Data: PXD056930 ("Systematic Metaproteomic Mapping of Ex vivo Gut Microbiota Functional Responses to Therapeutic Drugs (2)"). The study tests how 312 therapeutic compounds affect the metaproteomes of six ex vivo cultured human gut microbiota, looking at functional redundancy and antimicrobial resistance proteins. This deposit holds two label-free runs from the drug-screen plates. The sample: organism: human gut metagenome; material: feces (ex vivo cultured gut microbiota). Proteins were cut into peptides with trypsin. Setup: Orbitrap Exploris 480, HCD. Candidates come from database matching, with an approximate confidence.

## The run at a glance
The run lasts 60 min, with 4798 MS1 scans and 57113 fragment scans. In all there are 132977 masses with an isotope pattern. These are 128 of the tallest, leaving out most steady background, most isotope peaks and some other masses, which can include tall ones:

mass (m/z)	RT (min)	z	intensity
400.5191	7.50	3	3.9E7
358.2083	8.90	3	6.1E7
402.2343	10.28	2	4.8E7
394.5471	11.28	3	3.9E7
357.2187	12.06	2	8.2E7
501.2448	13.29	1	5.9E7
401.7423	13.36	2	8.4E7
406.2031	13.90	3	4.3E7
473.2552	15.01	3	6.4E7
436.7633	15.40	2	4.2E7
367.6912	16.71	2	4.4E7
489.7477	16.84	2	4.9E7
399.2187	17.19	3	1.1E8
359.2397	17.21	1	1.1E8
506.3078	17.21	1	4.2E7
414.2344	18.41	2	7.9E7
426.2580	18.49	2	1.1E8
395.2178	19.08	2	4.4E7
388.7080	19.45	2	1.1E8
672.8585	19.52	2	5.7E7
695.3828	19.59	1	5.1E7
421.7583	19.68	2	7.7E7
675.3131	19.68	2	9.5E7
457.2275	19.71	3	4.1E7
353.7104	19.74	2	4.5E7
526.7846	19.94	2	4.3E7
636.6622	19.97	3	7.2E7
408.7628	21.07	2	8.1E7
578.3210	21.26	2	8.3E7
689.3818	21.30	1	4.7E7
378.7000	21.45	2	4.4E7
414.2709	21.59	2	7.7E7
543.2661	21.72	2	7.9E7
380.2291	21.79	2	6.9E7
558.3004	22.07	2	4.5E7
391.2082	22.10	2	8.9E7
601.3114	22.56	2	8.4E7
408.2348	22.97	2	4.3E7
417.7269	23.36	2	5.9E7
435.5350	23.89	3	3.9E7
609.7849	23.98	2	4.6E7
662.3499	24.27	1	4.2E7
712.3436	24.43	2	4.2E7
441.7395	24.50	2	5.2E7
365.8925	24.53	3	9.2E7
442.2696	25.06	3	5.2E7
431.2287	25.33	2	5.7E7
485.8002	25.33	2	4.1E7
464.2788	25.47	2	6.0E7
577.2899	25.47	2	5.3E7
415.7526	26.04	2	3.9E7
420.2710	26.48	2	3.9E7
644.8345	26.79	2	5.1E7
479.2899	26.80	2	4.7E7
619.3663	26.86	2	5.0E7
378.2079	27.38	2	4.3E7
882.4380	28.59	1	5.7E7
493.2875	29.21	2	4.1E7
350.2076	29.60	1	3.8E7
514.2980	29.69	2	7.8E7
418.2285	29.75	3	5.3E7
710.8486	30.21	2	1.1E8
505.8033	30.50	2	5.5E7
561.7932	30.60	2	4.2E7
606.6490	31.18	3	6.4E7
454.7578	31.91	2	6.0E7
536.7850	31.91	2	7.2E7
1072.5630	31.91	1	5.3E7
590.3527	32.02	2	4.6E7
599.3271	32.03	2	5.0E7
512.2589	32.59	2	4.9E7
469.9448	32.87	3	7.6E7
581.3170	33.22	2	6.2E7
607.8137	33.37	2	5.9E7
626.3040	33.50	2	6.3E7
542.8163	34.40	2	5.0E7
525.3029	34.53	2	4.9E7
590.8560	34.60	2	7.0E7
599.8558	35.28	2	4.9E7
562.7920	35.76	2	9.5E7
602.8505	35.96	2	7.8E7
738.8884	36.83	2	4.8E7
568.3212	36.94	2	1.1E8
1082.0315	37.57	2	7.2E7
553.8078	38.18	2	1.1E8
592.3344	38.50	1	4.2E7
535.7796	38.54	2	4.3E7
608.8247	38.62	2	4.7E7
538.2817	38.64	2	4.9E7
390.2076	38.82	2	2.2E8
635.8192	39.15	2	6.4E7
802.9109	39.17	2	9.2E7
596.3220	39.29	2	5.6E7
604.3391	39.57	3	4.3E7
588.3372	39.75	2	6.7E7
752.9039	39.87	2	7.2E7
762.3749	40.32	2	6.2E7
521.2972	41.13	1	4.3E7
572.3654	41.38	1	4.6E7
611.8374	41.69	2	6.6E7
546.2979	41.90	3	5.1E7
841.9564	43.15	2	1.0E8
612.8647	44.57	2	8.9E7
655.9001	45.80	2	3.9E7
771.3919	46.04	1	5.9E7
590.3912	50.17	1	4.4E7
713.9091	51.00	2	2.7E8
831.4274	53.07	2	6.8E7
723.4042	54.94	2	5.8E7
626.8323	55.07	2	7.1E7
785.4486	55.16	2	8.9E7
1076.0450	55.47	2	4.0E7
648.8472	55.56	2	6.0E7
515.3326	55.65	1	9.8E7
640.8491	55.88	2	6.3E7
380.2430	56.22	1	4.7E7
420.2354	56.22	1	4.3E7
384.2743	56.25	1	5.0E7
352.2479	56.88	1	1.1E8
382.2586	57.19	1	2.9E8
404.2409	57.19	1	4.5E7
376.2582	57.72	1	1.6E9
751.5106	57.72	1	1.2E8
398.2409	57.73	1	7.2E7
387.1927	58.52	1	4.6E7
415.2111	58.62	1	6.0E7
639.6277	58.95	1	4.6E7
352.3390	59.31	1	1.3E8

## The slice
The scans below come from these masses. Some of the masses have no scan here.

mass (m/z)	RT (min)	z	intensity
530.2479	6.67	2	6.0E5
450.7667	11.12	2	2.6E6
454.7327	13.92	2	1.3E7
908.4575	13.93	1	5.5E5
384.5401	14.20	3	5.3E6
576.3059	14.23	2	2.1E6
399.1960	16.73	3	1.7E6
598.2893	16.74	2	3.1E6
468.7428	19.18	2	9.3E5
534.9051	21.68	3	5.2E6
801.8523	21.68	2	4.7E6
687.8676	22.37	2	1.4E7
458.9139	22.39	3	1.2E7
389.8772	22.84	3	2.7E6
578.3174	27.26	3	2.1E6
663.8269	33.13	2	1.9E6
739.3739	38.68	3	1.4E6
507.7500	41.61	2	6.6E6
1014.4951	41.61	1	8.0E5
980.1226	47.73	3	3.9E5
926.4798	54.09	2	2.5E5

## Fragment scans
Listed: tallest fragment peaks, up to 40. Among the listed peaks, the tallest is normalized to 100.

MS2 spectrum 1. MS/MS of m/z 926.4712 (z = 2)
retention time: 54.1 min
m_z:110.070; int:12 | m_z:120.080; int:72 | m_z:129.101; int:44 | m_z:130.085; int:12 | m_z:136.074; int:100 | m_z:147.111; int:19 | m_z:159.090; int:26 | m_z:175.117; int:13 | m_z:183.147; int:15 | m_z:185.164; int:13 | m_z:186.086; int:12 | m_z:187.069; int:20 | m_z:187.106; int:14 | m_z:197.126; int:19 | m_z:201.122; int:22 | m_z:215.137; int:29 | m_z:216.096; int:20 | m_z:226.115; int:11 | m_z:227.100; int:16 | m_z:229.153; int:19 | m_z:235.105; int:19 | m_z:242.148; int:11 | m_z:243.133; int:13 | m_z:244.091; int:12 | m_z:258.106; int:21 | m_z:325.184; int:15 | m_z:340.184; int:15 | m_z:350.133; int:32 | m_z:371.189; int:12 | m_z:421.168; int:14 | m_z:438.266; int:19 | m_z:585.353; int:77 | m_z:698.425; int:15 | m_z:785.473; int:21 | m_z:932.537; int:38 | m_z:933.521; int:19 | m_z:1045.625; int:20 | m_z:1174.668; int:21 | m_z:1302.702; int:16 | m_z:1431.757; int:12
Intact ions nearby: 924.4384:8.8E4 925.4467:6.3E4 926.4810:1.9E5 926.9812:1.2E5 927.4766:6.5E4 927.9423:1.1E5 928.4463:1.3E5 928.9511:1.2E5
Interpreted peaks: 147.111 -> y1 +K; 585.353 -> y5; 698.425 -> y6 +L; 785.473 -> y7 +S; 932.537 -> y8 +F; 1045.625 -> y9 +I; 1174.668 -> y10 +E; 1302.702 -> y11 +Q; 1431.757 -> y12 +E; 187.069 -> b2 +GE; 350.133 -> b3 +Y; 421.168 -> b4 +A; 129.101 -> y1-H2O; 130.085 -> y1-NH3; 229.153 -> y2-NH3; 201.122 -> SL internal; 215.137 -> EI-CO internal; 227.100 -> PE internal; 235.105 -> YA internal; 243.133 -> EI internal; 258.106 -> EQ internal; 340.184 -> LPE internal; 371.189 -> QEI internal; 120.080 -> imm(F); 136.074 -> imm(Y)
Candidates, best first:
* GEYAEQEIFSLPELVK | high

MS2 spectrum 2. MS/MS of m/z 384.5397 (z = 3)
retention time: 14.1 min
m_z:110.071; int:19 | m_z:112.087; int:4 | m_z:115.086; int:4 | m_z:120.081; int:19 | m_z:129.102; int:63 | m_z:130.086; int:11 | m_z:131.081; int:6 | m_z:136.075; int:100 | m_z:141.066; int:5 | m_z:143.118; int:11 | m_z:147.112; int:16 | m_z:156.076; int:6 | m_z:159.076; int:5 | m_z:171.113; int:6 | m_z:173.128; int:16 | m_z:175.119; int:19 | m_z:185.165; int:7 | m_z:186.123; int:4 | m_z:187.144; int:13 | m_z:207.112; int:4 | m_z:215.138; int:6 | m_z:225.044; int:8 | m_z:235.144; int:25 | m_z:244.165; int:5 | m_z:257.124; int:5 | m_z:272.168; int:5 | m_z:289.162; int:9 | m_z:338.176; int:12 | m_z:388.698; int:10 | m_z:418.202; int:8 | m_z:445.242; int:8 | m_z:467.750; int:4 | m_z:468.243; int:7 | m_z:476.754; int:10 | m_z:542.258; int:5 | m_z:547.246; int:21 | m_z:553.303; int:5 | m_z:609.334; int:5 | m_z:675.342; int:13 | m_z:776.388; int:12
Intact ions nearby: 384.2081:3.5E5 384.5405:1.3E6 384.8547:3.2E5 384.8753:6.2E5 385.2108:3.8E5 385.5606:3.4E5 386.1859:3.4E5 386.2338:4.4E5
Interpreted peaks: 175.119 -> y1 +R; 289.162 -> y3 +GG; 418.202 -> y4 +E; 547.246 -> y5 +E; 675.342 -> y6 +K; 338.176 -> y6++; 776.388 -> y7 +T; 388.698 -> y7++; 445.242 -> y8++ +L; 235.144 -> a2; 187.144 -> LT-CO internal; 215.138 -> LT internal; 112.087 -> imm(R-NH3); 136.075 -> imm(Y)
Candidates, best first:
* YVLTKEEGGR | high

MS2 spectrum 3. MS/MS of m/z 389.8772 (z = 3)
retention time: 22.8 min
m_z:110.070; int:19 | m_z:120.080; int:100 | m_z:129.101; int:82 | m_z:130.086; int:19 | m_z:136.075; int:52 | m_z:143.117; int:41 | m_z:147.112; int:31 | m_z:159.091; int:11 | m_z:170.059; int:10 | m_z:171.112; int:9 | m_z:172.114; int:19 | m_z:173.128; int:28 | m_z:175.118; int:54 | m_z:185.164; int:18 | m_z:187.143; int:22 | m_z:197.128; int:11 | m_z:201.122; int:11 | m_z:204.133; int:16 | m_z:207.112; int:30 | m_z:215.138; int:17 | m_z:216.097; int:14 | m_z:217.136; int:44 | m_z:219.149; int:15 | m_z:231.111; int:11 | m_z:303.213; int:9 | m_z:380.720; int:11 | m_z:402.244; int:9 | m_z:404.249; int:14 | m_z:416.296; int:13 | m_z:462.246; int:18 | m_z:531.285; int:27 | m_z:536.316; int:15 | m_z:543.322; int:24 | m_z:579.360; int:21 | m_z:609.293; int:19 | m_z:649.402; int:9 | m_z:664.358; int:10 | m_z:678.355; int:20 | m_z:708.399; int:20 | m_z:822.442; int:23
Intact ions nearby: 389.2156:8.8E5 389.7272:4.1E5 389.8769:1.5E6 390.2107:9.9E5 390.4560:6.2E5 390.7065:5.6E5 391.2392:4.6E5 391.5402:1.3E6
Interpreted peaks: 175.118 -> y1 +R; 303.213 -> y2 +K; 416.296 -> y3 +L; 579.360 -> y4 +Y; 708.399 -> y5 +E; 822.442 -> y6 +N; 462.246 -> y7++ +T; 217.136 -> a2; 136.075 -> imm(Y)
Candidates, best first:
* MLTNEYLKR | high

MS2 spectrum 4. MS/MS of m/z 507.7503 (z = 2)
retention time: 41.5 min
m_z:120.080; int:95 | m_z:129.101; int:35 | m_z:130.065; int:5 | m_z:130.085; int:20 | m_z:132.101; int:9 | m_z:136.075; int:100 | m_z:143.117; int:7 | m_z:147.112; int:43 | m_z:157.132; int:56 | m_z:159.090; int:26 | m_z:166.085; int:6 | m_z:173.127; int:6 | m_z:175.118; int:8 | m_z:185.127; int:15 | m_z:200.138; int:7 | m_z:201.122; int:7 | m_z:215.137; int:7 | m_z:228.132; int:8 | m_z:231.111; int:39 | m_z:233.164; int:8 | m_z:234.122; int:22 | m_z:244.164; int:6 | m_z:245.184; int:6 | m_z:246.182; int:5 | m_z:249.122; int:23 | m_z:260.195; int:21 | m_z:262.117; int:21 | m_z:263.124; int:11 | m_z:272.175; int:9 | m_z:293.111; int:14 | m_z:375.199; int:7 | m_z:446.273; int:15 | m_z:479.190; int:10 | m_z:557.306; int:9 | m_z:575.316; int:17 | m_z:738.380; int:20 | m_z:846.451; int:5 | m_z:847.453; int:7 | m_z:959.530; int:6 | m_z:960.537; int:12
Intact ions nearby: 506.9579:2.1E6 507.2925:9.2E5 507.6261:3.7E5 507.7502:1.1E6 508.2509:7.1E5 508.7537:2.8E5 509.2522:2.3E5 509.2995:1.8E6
Interpreted peaks: 147.112 -> y1 +K; 260.195 -> y2 +L; 446.273 -> y3 +W; 575.316 -> y4 +E; 738.380 -> y5 +Y; 129.101 -> y1-H2O; 130.085 -> y1-NH3; 557.306 -> y4-H2O; 249.122 -> a2; 293.111 -> YE internal; 479.190 -> YEW internal; 120.080 -> imm(F); 136.075 -> imm(Y); 159.090 -> imm(W)
Candidates, best first:
* EFYEWLK | high

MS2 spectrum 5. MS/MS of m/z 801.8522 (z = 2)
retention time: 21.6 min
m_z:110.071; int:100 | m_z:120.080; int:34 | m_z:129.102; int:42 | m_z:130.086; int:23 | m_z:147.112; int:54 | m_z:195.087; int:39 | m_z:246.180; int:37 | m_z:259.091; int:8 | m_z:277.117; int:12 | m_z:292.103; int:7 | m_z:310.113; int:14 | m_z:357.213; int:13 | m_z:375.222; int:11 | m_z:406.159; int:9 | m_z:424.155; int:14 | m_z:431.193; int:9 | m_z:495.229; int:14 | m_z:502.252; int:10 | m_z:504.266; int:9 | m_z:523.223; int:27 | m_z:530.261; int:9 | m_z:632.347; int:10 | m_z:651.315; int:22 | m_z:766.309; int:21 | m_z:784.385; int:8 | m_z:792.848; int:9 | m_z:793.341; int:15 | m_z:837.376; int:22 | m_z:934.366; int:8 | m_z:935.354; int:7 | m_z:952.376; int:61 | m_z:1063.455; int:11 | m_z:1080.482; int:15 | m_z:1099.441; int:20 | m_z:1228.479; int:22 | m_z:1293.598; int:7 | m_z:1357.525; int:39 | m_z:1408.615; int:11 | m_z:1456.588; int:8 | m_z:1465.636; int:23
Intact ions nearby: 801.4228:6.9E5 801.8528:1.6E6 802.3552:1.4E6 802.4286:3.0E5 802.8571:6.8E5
Interpreted peaks: 147.112 -> y1 +K; 246.180 -> y2 +V; 375.222 -> y3 +E; 504.266 -> y4 +E; 1080.482 -> y9; 1293.598 -> y11 +NV; 1408.615 -> y12 +D; 1465.636 -> y13 +G; 195.087 -> b2 +HG; 310.113 -> b3 +D; 424.155 -> b4 +N; 523.223 -> b5 +V; 766.309 -> b7 +QD; 952.376 -> b9 +AD; 1099.441 -> b10 +F; 1228.479 -> b11 +E; 1357.525 -> b12 +E; 1456.588 -> b13 +V; 129.102 -> y1-H2O; 130.086 -> y1-NH3; 357.213 -> y3-H2O; 1063.455 -> y9-NH3; 292.103 -> b3-H2O; 934.366 -> b9-H2O; 935.354 -> b9-NH3; 495.229 -> a5; 792.848 -> parent-H2O++; 793.341 -> parent-NH3++; 259.091 -> EE internal; 277.117 -> FE internal; 406.159 -> FEE internal; 110.071 -> imm(H); 120.080 -> imm(F)
Candidates, best first:
* HGDNVQDADFEEVK | high

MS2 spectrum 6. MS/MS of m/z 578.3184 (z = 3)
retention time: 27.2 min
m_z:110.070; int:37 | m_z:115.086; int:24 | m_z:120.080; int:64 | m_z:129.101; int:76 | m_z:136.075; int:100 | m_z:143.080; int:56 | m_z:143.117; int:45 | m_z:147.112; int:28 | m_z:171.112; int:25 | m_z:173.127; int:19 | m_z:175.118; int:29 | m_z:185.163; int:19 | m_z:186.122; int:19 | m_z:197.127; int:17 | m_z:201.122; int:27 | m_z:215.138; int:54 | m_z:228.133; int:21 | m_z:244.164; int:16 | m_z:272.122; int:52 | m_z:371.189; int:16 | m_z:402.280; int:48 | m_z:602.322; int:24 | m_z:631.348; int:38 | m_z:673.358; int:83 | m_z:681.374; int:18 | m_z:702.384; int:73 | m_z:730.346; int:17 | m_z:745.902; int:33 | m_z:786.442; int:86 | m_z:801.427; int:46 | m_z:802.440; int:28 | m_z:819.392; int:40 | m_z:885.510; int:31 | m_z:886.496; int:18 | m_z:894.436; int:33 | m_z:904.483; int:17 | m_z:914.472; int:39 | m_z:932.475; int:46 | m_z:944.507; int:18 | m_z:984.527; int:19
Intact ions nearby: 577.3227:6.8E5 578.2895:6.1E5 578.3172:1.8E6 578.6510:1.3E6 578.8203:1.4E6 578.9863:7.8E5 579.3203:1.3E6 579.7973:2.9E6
Interpreted peaks: no assignments
Candidates, best first: unknown

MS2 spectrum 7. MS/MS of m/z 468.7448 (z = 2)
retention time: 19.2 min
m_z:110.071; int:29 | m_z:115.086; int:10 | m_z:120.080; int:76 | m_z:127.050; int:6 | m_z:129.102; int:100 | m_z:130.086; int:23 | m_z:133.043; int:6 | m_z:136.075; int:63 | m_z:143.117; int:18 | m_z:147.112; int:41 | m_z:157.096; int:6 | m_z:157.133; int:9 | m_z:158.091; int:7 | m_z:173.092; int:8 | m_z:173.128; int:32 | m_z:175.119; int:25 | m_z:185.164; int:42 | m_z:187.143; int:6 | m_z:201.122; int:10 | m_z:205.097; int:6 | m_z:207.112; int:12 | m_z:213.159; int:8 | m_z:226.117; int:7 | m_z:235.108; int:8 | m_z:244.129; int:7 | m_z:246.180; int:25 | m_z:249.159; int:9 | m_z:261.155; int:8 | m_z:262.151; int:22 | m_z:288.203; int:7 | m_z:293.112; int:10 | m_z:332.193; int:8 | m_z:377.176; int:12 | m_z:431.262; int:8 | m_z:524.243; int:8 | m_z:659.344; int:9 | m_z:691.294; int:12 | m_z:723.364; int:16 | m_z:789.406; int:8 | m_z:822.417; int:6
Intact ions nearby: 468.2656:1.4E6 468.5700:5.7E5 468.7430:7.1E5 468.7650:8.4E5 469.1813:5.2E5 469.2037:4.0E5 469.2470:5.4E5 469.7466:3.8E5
Interpreted peaks: 147.112 -> y1 +K; 246.180 -> y2 +V; 789.406 -> y8; 205.097 -> b2 +FG; 129.102 -> y1-H2O; 130.086 -> y1-NH3; 120.080 -> imm(F)
Candidates, best first:
* FGDKAGDVK | high

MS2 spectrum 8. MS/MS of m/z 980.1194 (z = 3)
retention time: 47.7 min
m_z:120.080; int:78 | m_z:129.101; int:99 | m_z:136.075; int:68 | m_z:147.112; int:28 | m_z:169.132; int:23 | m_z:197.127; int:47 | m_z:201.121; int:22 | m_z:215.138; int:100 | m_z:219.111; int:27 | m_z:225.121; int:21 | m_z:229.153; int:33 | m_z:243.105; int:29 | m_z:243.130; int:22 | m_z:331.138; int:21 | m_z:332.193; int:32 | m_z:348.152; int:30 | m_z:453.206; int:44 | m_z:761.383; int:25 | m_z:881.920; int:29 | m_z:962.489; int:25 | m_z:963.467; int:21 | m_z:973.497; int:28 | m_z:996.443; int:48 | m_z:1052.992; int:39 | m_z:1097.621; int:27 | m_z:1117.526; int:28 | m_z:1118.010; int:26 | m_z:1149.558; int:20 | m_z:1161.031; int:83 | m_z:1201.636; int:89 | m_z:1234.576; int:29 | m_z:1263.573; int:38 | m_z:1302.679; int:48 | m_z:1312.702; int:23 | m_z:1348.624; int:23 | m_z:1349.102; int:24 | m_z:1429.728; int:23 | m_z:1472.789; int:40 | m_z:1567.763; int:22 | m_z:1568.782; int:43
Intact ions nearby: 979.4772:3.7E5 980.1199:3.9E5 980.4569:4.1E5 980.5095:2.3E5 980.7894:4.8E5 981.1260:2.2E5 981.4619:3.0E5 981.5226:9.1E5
Interpreted peaks: 147.112 -> y1 +K; 332.193 -> y3 +NA; 881.920 -> y15++; 996.443 -> y17++ +ND; 1052.992 -> y18++ +L; 1117.526 -> y19++ +E; 1161.031 -> y20++ +S; 1234.576 -> y21++ +F; 1348.624 -> y24++ +GNG; 243.130 -> b2 +EI; 129.101 -> y1-H2O; 201.121 -> y2-NH3; 1429.728 -> y12-H2O; 225.121 -> b2-H2O; 453.206 -> b5-H2O; 215.138 -> a2; 120.080 -> imm(F)
Candidates, best first:
* EIGNGFSELNDAEDQAERFQEQVNAK | fairly high

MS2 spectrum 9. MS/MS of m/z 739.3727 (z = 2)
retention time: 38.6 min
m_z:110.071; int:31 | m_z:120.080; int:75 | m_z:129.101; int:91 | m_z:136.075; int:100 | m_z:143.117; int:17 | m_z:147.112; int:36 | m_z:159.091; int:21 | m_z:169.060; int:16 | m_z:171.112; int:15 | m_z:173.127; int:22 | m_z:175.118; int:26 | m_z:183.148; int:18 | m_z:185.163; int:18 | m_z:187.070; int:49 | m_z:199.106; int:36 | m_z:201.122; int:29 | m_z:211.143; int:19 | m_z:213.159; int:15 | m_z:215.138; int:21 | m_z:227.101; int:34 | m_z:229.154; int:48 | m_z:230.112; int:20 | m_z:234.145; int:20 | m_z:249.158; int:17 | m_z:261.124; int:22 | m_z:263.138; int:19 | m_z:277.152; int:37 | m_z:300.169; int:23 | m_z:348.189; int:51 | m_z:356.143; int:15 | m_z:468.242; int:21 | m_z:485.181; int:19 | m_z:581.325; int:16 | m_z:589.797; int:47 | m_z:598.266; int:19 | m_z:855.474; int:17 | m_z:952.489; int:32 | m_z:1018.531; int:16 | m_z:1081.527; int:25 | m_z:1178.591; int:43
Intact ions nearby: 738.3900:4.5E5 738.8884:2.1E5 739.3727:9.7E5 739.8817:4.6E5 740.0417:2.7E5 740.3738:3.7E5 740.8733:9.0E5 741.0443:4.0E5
Interpreted peaks: 147.112 -> y1 +K; 234.145 -> y2 +S; 468.242 -> y4 +AY; 581.325 -> y5 +I; 952.489 -> y8 +EEI; 1178.591 -> y10 +PE; 589.797 -> y10++; 187.070 -> b2 +EG; 1081.527 -> b10; 129.101 -> y1-H2O; 169.060 -> b2-H2O; 348.189 -> IAY internal; 356.143 -> PEE internal; 485.181 -> PEEE internal; 598.266 -> PEEEI internal; 136.075 -> imm(Y)
Candidates, best first:
* EGLPEEEIIAYSK | high

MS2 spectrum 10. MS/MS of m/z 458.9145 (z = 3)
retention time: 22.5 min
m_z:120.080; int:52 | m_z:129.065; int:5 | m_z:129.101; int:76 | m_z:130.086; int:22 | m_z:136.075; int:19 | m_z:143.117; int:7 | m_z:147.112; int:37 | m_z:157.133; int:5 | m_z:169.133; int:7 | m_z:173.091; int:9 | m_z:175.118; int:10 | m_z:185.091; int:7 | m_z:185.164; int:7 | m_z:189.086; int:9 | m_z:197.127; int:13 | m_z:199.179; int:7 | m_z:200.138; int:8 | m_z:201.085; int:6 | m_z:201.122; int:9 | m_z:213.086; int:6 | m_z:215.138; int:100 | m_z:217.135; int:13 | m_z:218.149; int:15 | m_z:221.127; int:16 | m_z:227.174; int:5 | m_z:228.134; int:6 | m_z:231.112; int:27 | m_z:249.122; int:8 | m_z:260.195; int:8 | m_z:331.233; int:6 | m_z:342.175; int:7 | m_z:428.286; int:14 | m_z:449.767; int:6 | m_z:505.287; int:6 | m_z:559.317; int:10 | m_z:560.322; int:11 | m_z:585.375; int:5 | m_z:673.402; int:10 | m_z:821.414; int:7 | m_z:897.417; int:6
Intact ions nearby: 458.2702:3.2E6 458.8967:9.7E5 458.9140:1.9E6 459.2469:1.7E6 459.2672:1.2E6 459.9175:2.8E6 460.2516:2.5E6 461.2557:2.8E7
Interpreted peaks: 147.112 -> y1 +K; 218.149 -> y2 +A; 331.233 -> y3 +L; 428.286 -> y4 +P; 449.767 -> y8++; 129.101 -> y1-H2O; 130.086 -> y1-NH3; 200.138 -> y2-H2O; 201.122 -> y2-NH3; 505.287 -> y9-H2O++; 249.122 -> a2; 120.080 -> imm(F)
Candidates, best first:
* EFAENEVKPLAK | fairly high

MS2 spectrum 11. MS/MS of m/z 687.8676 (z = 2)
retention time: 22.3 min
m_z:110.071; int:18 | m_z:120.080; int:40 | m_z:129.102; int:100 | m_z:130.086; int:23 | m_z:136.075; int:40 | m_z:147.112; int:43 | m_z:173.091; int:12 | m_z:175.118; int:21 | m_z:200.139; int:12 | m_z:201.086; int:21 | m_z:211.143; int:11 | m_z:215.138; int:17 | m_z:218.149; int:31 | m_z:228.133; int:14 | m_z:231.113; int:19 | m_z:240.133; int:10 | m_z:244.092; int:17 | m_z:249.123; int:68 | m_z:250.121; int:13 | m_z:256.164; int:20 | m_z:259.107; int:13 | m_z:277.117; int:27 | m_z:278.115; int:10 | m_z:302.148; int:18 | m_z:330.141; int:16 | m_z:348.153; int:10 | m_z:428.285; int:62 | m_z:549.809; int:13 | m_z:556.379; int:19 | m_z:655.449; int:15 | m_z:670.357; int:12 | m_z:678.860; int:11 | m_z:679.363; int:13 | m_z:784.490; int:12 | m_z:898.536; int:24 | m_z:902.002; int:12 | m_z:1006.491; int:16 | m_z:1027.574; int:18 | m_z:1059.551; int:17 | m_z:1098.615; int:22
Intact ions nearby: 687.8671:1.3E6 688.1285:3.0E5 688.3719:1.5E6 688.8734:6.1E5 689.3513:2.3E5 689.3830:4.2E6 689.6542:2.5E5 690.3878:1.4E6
Same neutral mass as scan 10, at another charge and at about the same time. The peaks in common include that scan's y1, y2 and y4.
Interpreted peaks: 147.112 -> y1 +K; 218.149 -> y2 +A; 428.285 -> y4 +PL; 556.379 -> y5 +K; 655.449 -> y6 +V; 784.490 -> y7 +E; 898.536 -> y8 +N; 1027.574 -> y9 +E; 1098.615 -> y10 +A; 549.809 -> y10++; 277.117 -> b2 +EF; 348.153 -> b3 +A; 129.102 -> y1-H2O; 130.086 -> y1-NH3; 200.139 -> y2-H2O; 259.107 -> b2-H2O; 330.141 -> b3-H2O; 249.123 -> a2; 678.860 -> parent-H2O++; 173.091 -> AE-CO internal; 201.086 -> AE internal; 211.143 -> PL internal; 244.092 -> EN internal; 120.080 -> imm(F); 679.363 -> parent-H2O++ isotope
Candidates, best first:
* EFAENEVKPLAK | high

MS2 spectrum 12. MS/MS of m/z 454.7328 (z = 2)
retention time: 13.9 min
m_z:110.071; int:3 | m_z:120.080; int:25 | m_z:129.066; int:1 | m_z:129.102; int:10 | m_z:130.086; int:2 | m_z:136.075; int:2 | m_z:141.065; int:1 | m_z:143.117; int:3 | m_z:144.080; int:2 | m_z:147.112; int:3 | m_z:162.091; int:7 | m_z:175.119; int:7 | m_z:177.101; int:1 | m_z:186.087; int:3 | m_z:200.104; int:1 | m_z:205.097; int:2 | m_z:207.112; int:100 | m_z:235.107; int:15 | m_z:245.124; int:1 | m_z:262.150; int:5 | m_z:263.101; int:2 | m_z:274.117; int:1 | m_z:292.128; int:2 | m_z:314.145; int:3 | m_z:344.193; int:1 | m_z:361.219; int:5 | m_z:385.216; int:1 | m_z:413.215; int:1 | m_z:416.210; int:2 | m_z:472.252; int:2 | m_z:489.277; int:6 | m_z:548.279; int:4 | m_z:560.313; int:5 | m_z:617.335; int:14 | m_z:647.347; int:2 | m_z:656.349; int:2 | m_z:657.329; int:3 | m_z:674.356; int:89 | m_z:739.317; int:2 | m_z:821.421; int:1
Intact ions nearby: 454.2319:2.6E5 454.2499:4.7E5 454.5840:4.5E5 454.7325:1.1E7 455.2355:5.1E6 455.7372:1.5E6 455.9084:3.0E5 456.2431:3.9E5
Interpreted peaks: 175.119 -> y1 +R; 262.150 -> y2 +S; 361.219 -> y3 +V; 489.277 -> y4 +Q; 560.313 -> y5 +A; 617.335 -> y6 +G; 674.356 -> y7 +G; 821.421 -> y8 +F; 235.107 -> b2 +SF; 292.128 -> b3 +G; 245.124 -> y2-NH3; 344.193 -> y3-NH3; 472.252 -> y4-NH3; 656.349 -> y7-H2O; 657.329 -> y7-NH3; 274.117 -> b3-H2O; 207.112 -> a2; 129.066 -> GA internal; 177.101 -> FG-CO internal; 186.087 -> GGA internal; 200.104 -> AQ internal; 205.097 -> FG internal; 314.145 -> GGAQ internal; 120.080 -> imm(F)
Candidates, best first:
* SFGGAQVSR | high

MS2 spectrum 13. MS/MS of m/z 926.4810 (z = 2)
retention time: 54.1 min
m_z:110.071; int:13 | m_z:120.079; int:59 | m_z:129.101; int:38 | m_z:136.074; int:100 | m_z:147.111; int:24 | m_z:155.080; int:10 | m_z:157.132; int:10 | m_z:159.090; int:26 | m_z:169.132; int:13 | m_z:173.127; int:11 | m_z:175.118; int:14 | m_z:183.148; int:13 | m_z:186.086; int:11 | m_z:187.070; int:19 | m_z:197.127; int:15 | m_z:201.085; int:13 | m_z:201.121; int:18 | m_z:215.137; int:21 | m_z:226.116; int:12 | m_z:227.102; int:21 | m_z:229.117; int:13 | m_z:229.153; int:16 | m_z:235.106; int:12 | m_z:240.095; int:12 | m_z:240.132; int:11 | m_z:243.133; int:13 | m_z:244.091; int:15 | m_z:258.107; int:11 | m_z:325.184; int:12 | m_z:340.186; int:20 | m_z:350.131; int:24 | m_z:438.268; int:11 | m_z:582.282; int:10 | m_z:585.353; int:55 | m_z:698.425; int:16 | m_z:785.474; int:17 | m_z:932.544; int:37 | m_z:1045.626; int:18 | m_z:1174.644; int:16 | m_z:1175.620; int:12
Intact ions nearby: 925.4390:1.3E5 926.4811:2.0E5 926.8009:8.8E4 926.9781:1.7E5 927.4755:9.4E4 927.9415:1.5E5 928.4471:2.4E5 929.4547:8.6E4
Same precursor as scan 1 and at about the same time. Recurring here: that scan's b2, b3, y1, y5, y7, y8, y9 and y10.
Interpreted peaks: 147.111 -> y1 +K; 585.353 -> y5; 785.474 -> y7 +SL; 932.544 -> y8 +F; 1045.626 -> y9 +I; 1174.644 -> y10 +E; 187.070 -> b2 +GE; 350.131 -> b3 +Y; 129.101 -> y1-H2O; 229.153 -> y2-NH3; 173.127 -> SL-CO internal; 201.085 -> AE internal; 201.121 -> SL internal; 215.137 -> EI-CO internal; 227.102 -> PE internal; 235.106 -> YA internal; 240.095 -> EQ-H2O internal; 243.133 -> EI internal; 258.107 -> EQ internal; 340.186 -> LPE internal; 120.079 -> imm(F); 136.074 -> imm(Y)
Candidates, best first:
* GEYAEQEIFSLPELVK | fairly high

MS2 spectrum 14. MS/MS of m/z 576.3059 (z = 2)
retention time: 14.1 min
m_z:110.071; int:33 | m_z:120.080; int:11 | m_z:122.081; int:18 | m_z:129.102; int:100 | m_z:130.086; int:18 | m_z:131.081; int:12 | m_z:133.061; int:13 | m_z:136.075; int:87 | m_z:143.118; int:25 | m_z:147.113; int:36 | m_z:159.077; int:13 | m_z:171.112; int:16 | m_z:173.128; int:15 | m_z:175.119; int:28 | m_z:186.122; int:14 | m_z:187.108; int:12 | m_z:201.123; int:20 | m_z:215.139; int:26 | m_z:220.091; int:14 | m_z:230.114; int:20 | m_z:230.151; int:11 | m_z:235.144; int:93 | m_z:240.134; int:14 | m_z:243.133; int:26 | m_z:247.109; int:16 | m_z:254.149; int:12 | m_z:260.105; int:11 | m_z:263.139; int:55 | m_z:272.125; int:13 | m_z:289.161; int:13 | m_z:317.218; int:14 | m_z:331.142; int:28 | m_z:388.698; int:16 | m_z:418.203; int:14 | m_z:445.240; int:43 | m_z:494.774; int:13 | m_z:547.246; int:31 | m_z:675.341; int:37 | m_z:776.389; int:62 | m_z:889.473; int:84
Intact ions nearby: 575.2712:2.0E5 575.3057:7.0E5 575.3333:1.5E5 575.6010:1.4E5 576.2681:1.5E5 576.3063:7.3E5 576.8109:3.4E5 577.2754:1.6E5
The same neutral mass as scan 2, at another charge and at about the same time. Shared peaks include scan 2's y1, y3, y4, y5, y6, y7, y7++ and y8++.
Interpreted peaks: 175.119 -> y1 +R; 289.161 -> y3 +GG; 418.203 -> y4 +E; 547.246 -> y5 +E; 675.341 -> y6 +K; 776.389 -> y7 +T; 388.698 -> y7++; 889.473 -> y8 +L; 445.240 -> y8++; 494.774 -> y9++ +V; 263.139 -> b2 +YV; 235.144 -> a2; 215.139 -> LT internal; 230.151 -> TK internal; 136.075 -> imm(Y)
Candidates, best first:
* YVLTKEEGGR | high

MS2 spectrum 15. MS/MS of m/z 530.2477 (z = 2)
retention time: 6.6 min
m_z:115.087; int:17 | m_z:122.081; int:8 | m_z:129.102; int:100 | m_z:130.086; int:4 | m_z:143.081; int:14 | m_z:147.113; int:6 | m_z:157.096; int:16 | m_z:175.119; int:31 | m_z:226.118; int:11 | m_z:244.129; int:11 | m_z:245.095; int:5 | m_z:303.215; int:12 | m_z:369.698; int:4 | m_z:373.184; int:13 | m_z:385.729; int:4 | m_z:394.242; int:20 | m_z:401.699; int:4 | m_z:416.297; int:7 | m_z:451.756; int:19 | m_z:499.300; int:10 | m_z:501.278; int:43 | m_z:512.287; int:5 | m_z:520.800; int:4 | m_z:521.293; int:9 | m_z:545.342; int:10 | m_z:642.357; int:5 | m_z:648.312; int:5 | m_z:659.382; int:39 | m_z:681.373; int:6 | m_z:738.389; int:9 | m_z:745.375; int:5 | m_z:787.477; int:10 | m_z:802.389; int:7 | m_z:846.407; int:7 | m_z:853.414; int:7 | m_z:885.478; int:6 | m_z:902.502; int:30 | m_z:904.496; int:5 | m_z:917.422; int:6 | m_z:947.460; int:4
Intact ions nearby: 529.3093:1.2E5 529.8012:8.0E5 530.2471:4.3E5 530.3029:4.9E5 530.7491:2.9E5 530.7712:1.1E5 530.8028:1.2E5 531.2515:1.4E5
Interpreted peaks: 175.119 -> y1 +R; 501.278 -> y4 +PQT; 648.312 -> y5 +M(ox); 745.375 -> y6 +P; 373.184 -> y6++; 802.389 -> y7 +G; 401.699 -> y7++; 917.422 -> y8 +D; 143.081 -> b2 +AA; 681.373 -> y6-CH4SO; 738.389 -> y7-CH4SO; 369.698 -> y7-CH4SO++; 853.414 -> y8-CH4SO; 115.087 -> a2
Candidates, best first:
* AADGPM(ox)PQTR | high

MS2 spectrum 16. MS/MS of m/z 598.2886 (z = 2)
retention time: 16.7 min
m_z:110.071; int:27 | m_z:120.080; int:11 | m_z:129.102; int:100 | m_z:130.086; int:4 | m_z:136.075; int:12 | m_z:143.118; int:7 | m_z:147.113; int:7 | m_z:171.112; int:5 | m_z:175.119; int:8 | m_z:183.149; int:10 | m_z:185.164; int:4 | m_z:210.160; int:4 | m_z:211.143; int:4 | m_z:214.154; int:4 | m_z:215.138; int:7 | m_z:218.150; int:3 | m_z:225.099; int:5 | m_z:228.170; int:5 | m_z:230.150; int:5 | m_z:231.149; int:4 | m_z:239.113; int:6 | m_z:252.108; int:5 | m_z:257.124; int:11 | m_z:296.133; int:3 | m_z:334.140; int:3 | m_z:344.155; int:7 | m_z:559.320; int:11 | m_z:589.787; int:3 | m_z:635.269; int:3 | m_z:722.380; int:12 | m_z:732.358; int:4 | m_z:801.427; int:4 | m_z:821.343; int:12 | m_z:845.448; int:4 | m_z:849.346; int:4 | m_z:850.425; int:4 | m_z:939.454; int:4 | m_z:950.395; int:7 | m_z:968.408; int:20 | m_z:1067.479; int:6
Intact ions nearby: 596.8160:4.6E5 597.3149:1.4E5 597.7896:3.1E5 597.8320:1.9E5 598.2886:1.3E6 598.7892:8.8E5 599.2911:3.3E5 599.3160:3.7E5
Interpreted peaks: 257.124 -> y2 +HT; 344.155 -> y3 +S; 821.343 -> y7; 968.408 -> y8 +F; 1067.479 -> y9 +V; 228.170 -> b2 +KV; 939.454 -> b8; 239.113 -> y2-H2O; 950.395 -> y8-H2O; 210.160 -> b2-H2O; 211.143 -> b2-NH3; 334.140 -> FGE internal; 110.071 -> imm(H); 120.080 -> imm(F); 136.075 -> imm(Y)
Candidates, best first:
* KVFGEYQSHT | high

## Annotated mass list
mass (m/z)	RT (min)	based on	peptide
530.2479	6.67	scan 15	AADGPM(ox)PQTR
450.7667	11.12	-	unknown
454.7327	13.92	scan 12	SFGGAQVSR
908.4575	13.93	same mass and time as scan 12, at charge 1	SFGGAQVSR
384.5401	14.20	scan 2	YVLTKEEGGR
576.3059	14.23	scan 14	YVLTKEEGGR
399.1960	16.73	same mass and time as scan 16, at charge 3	KVFGEYQSHT
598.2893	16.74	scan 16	KVFGEYQSHT
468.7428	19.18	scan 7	FGDKAGDVK
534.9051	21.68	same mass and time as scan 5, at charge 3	HGDNVQDADFEEVK
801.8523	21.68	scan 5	HGDNVQDADFEEVK
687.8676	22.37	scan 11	EFAENEVKPLAK
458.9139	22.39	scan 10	EFAENEVKPLAK
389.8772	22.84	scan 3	MLTNEYLKR
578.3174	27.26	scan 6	unknown
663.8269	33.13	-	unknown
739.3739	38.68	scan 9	EGLPEEEIIAYSK
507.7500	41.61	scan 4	EFYEWLK
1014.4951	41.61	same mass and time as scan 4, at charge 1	EFYEWLK
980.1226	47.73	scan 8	EIGNGFSELNDAEDQAERFQEQVNAK
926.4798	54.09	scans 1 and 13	GEYAEQEIFSLPELVK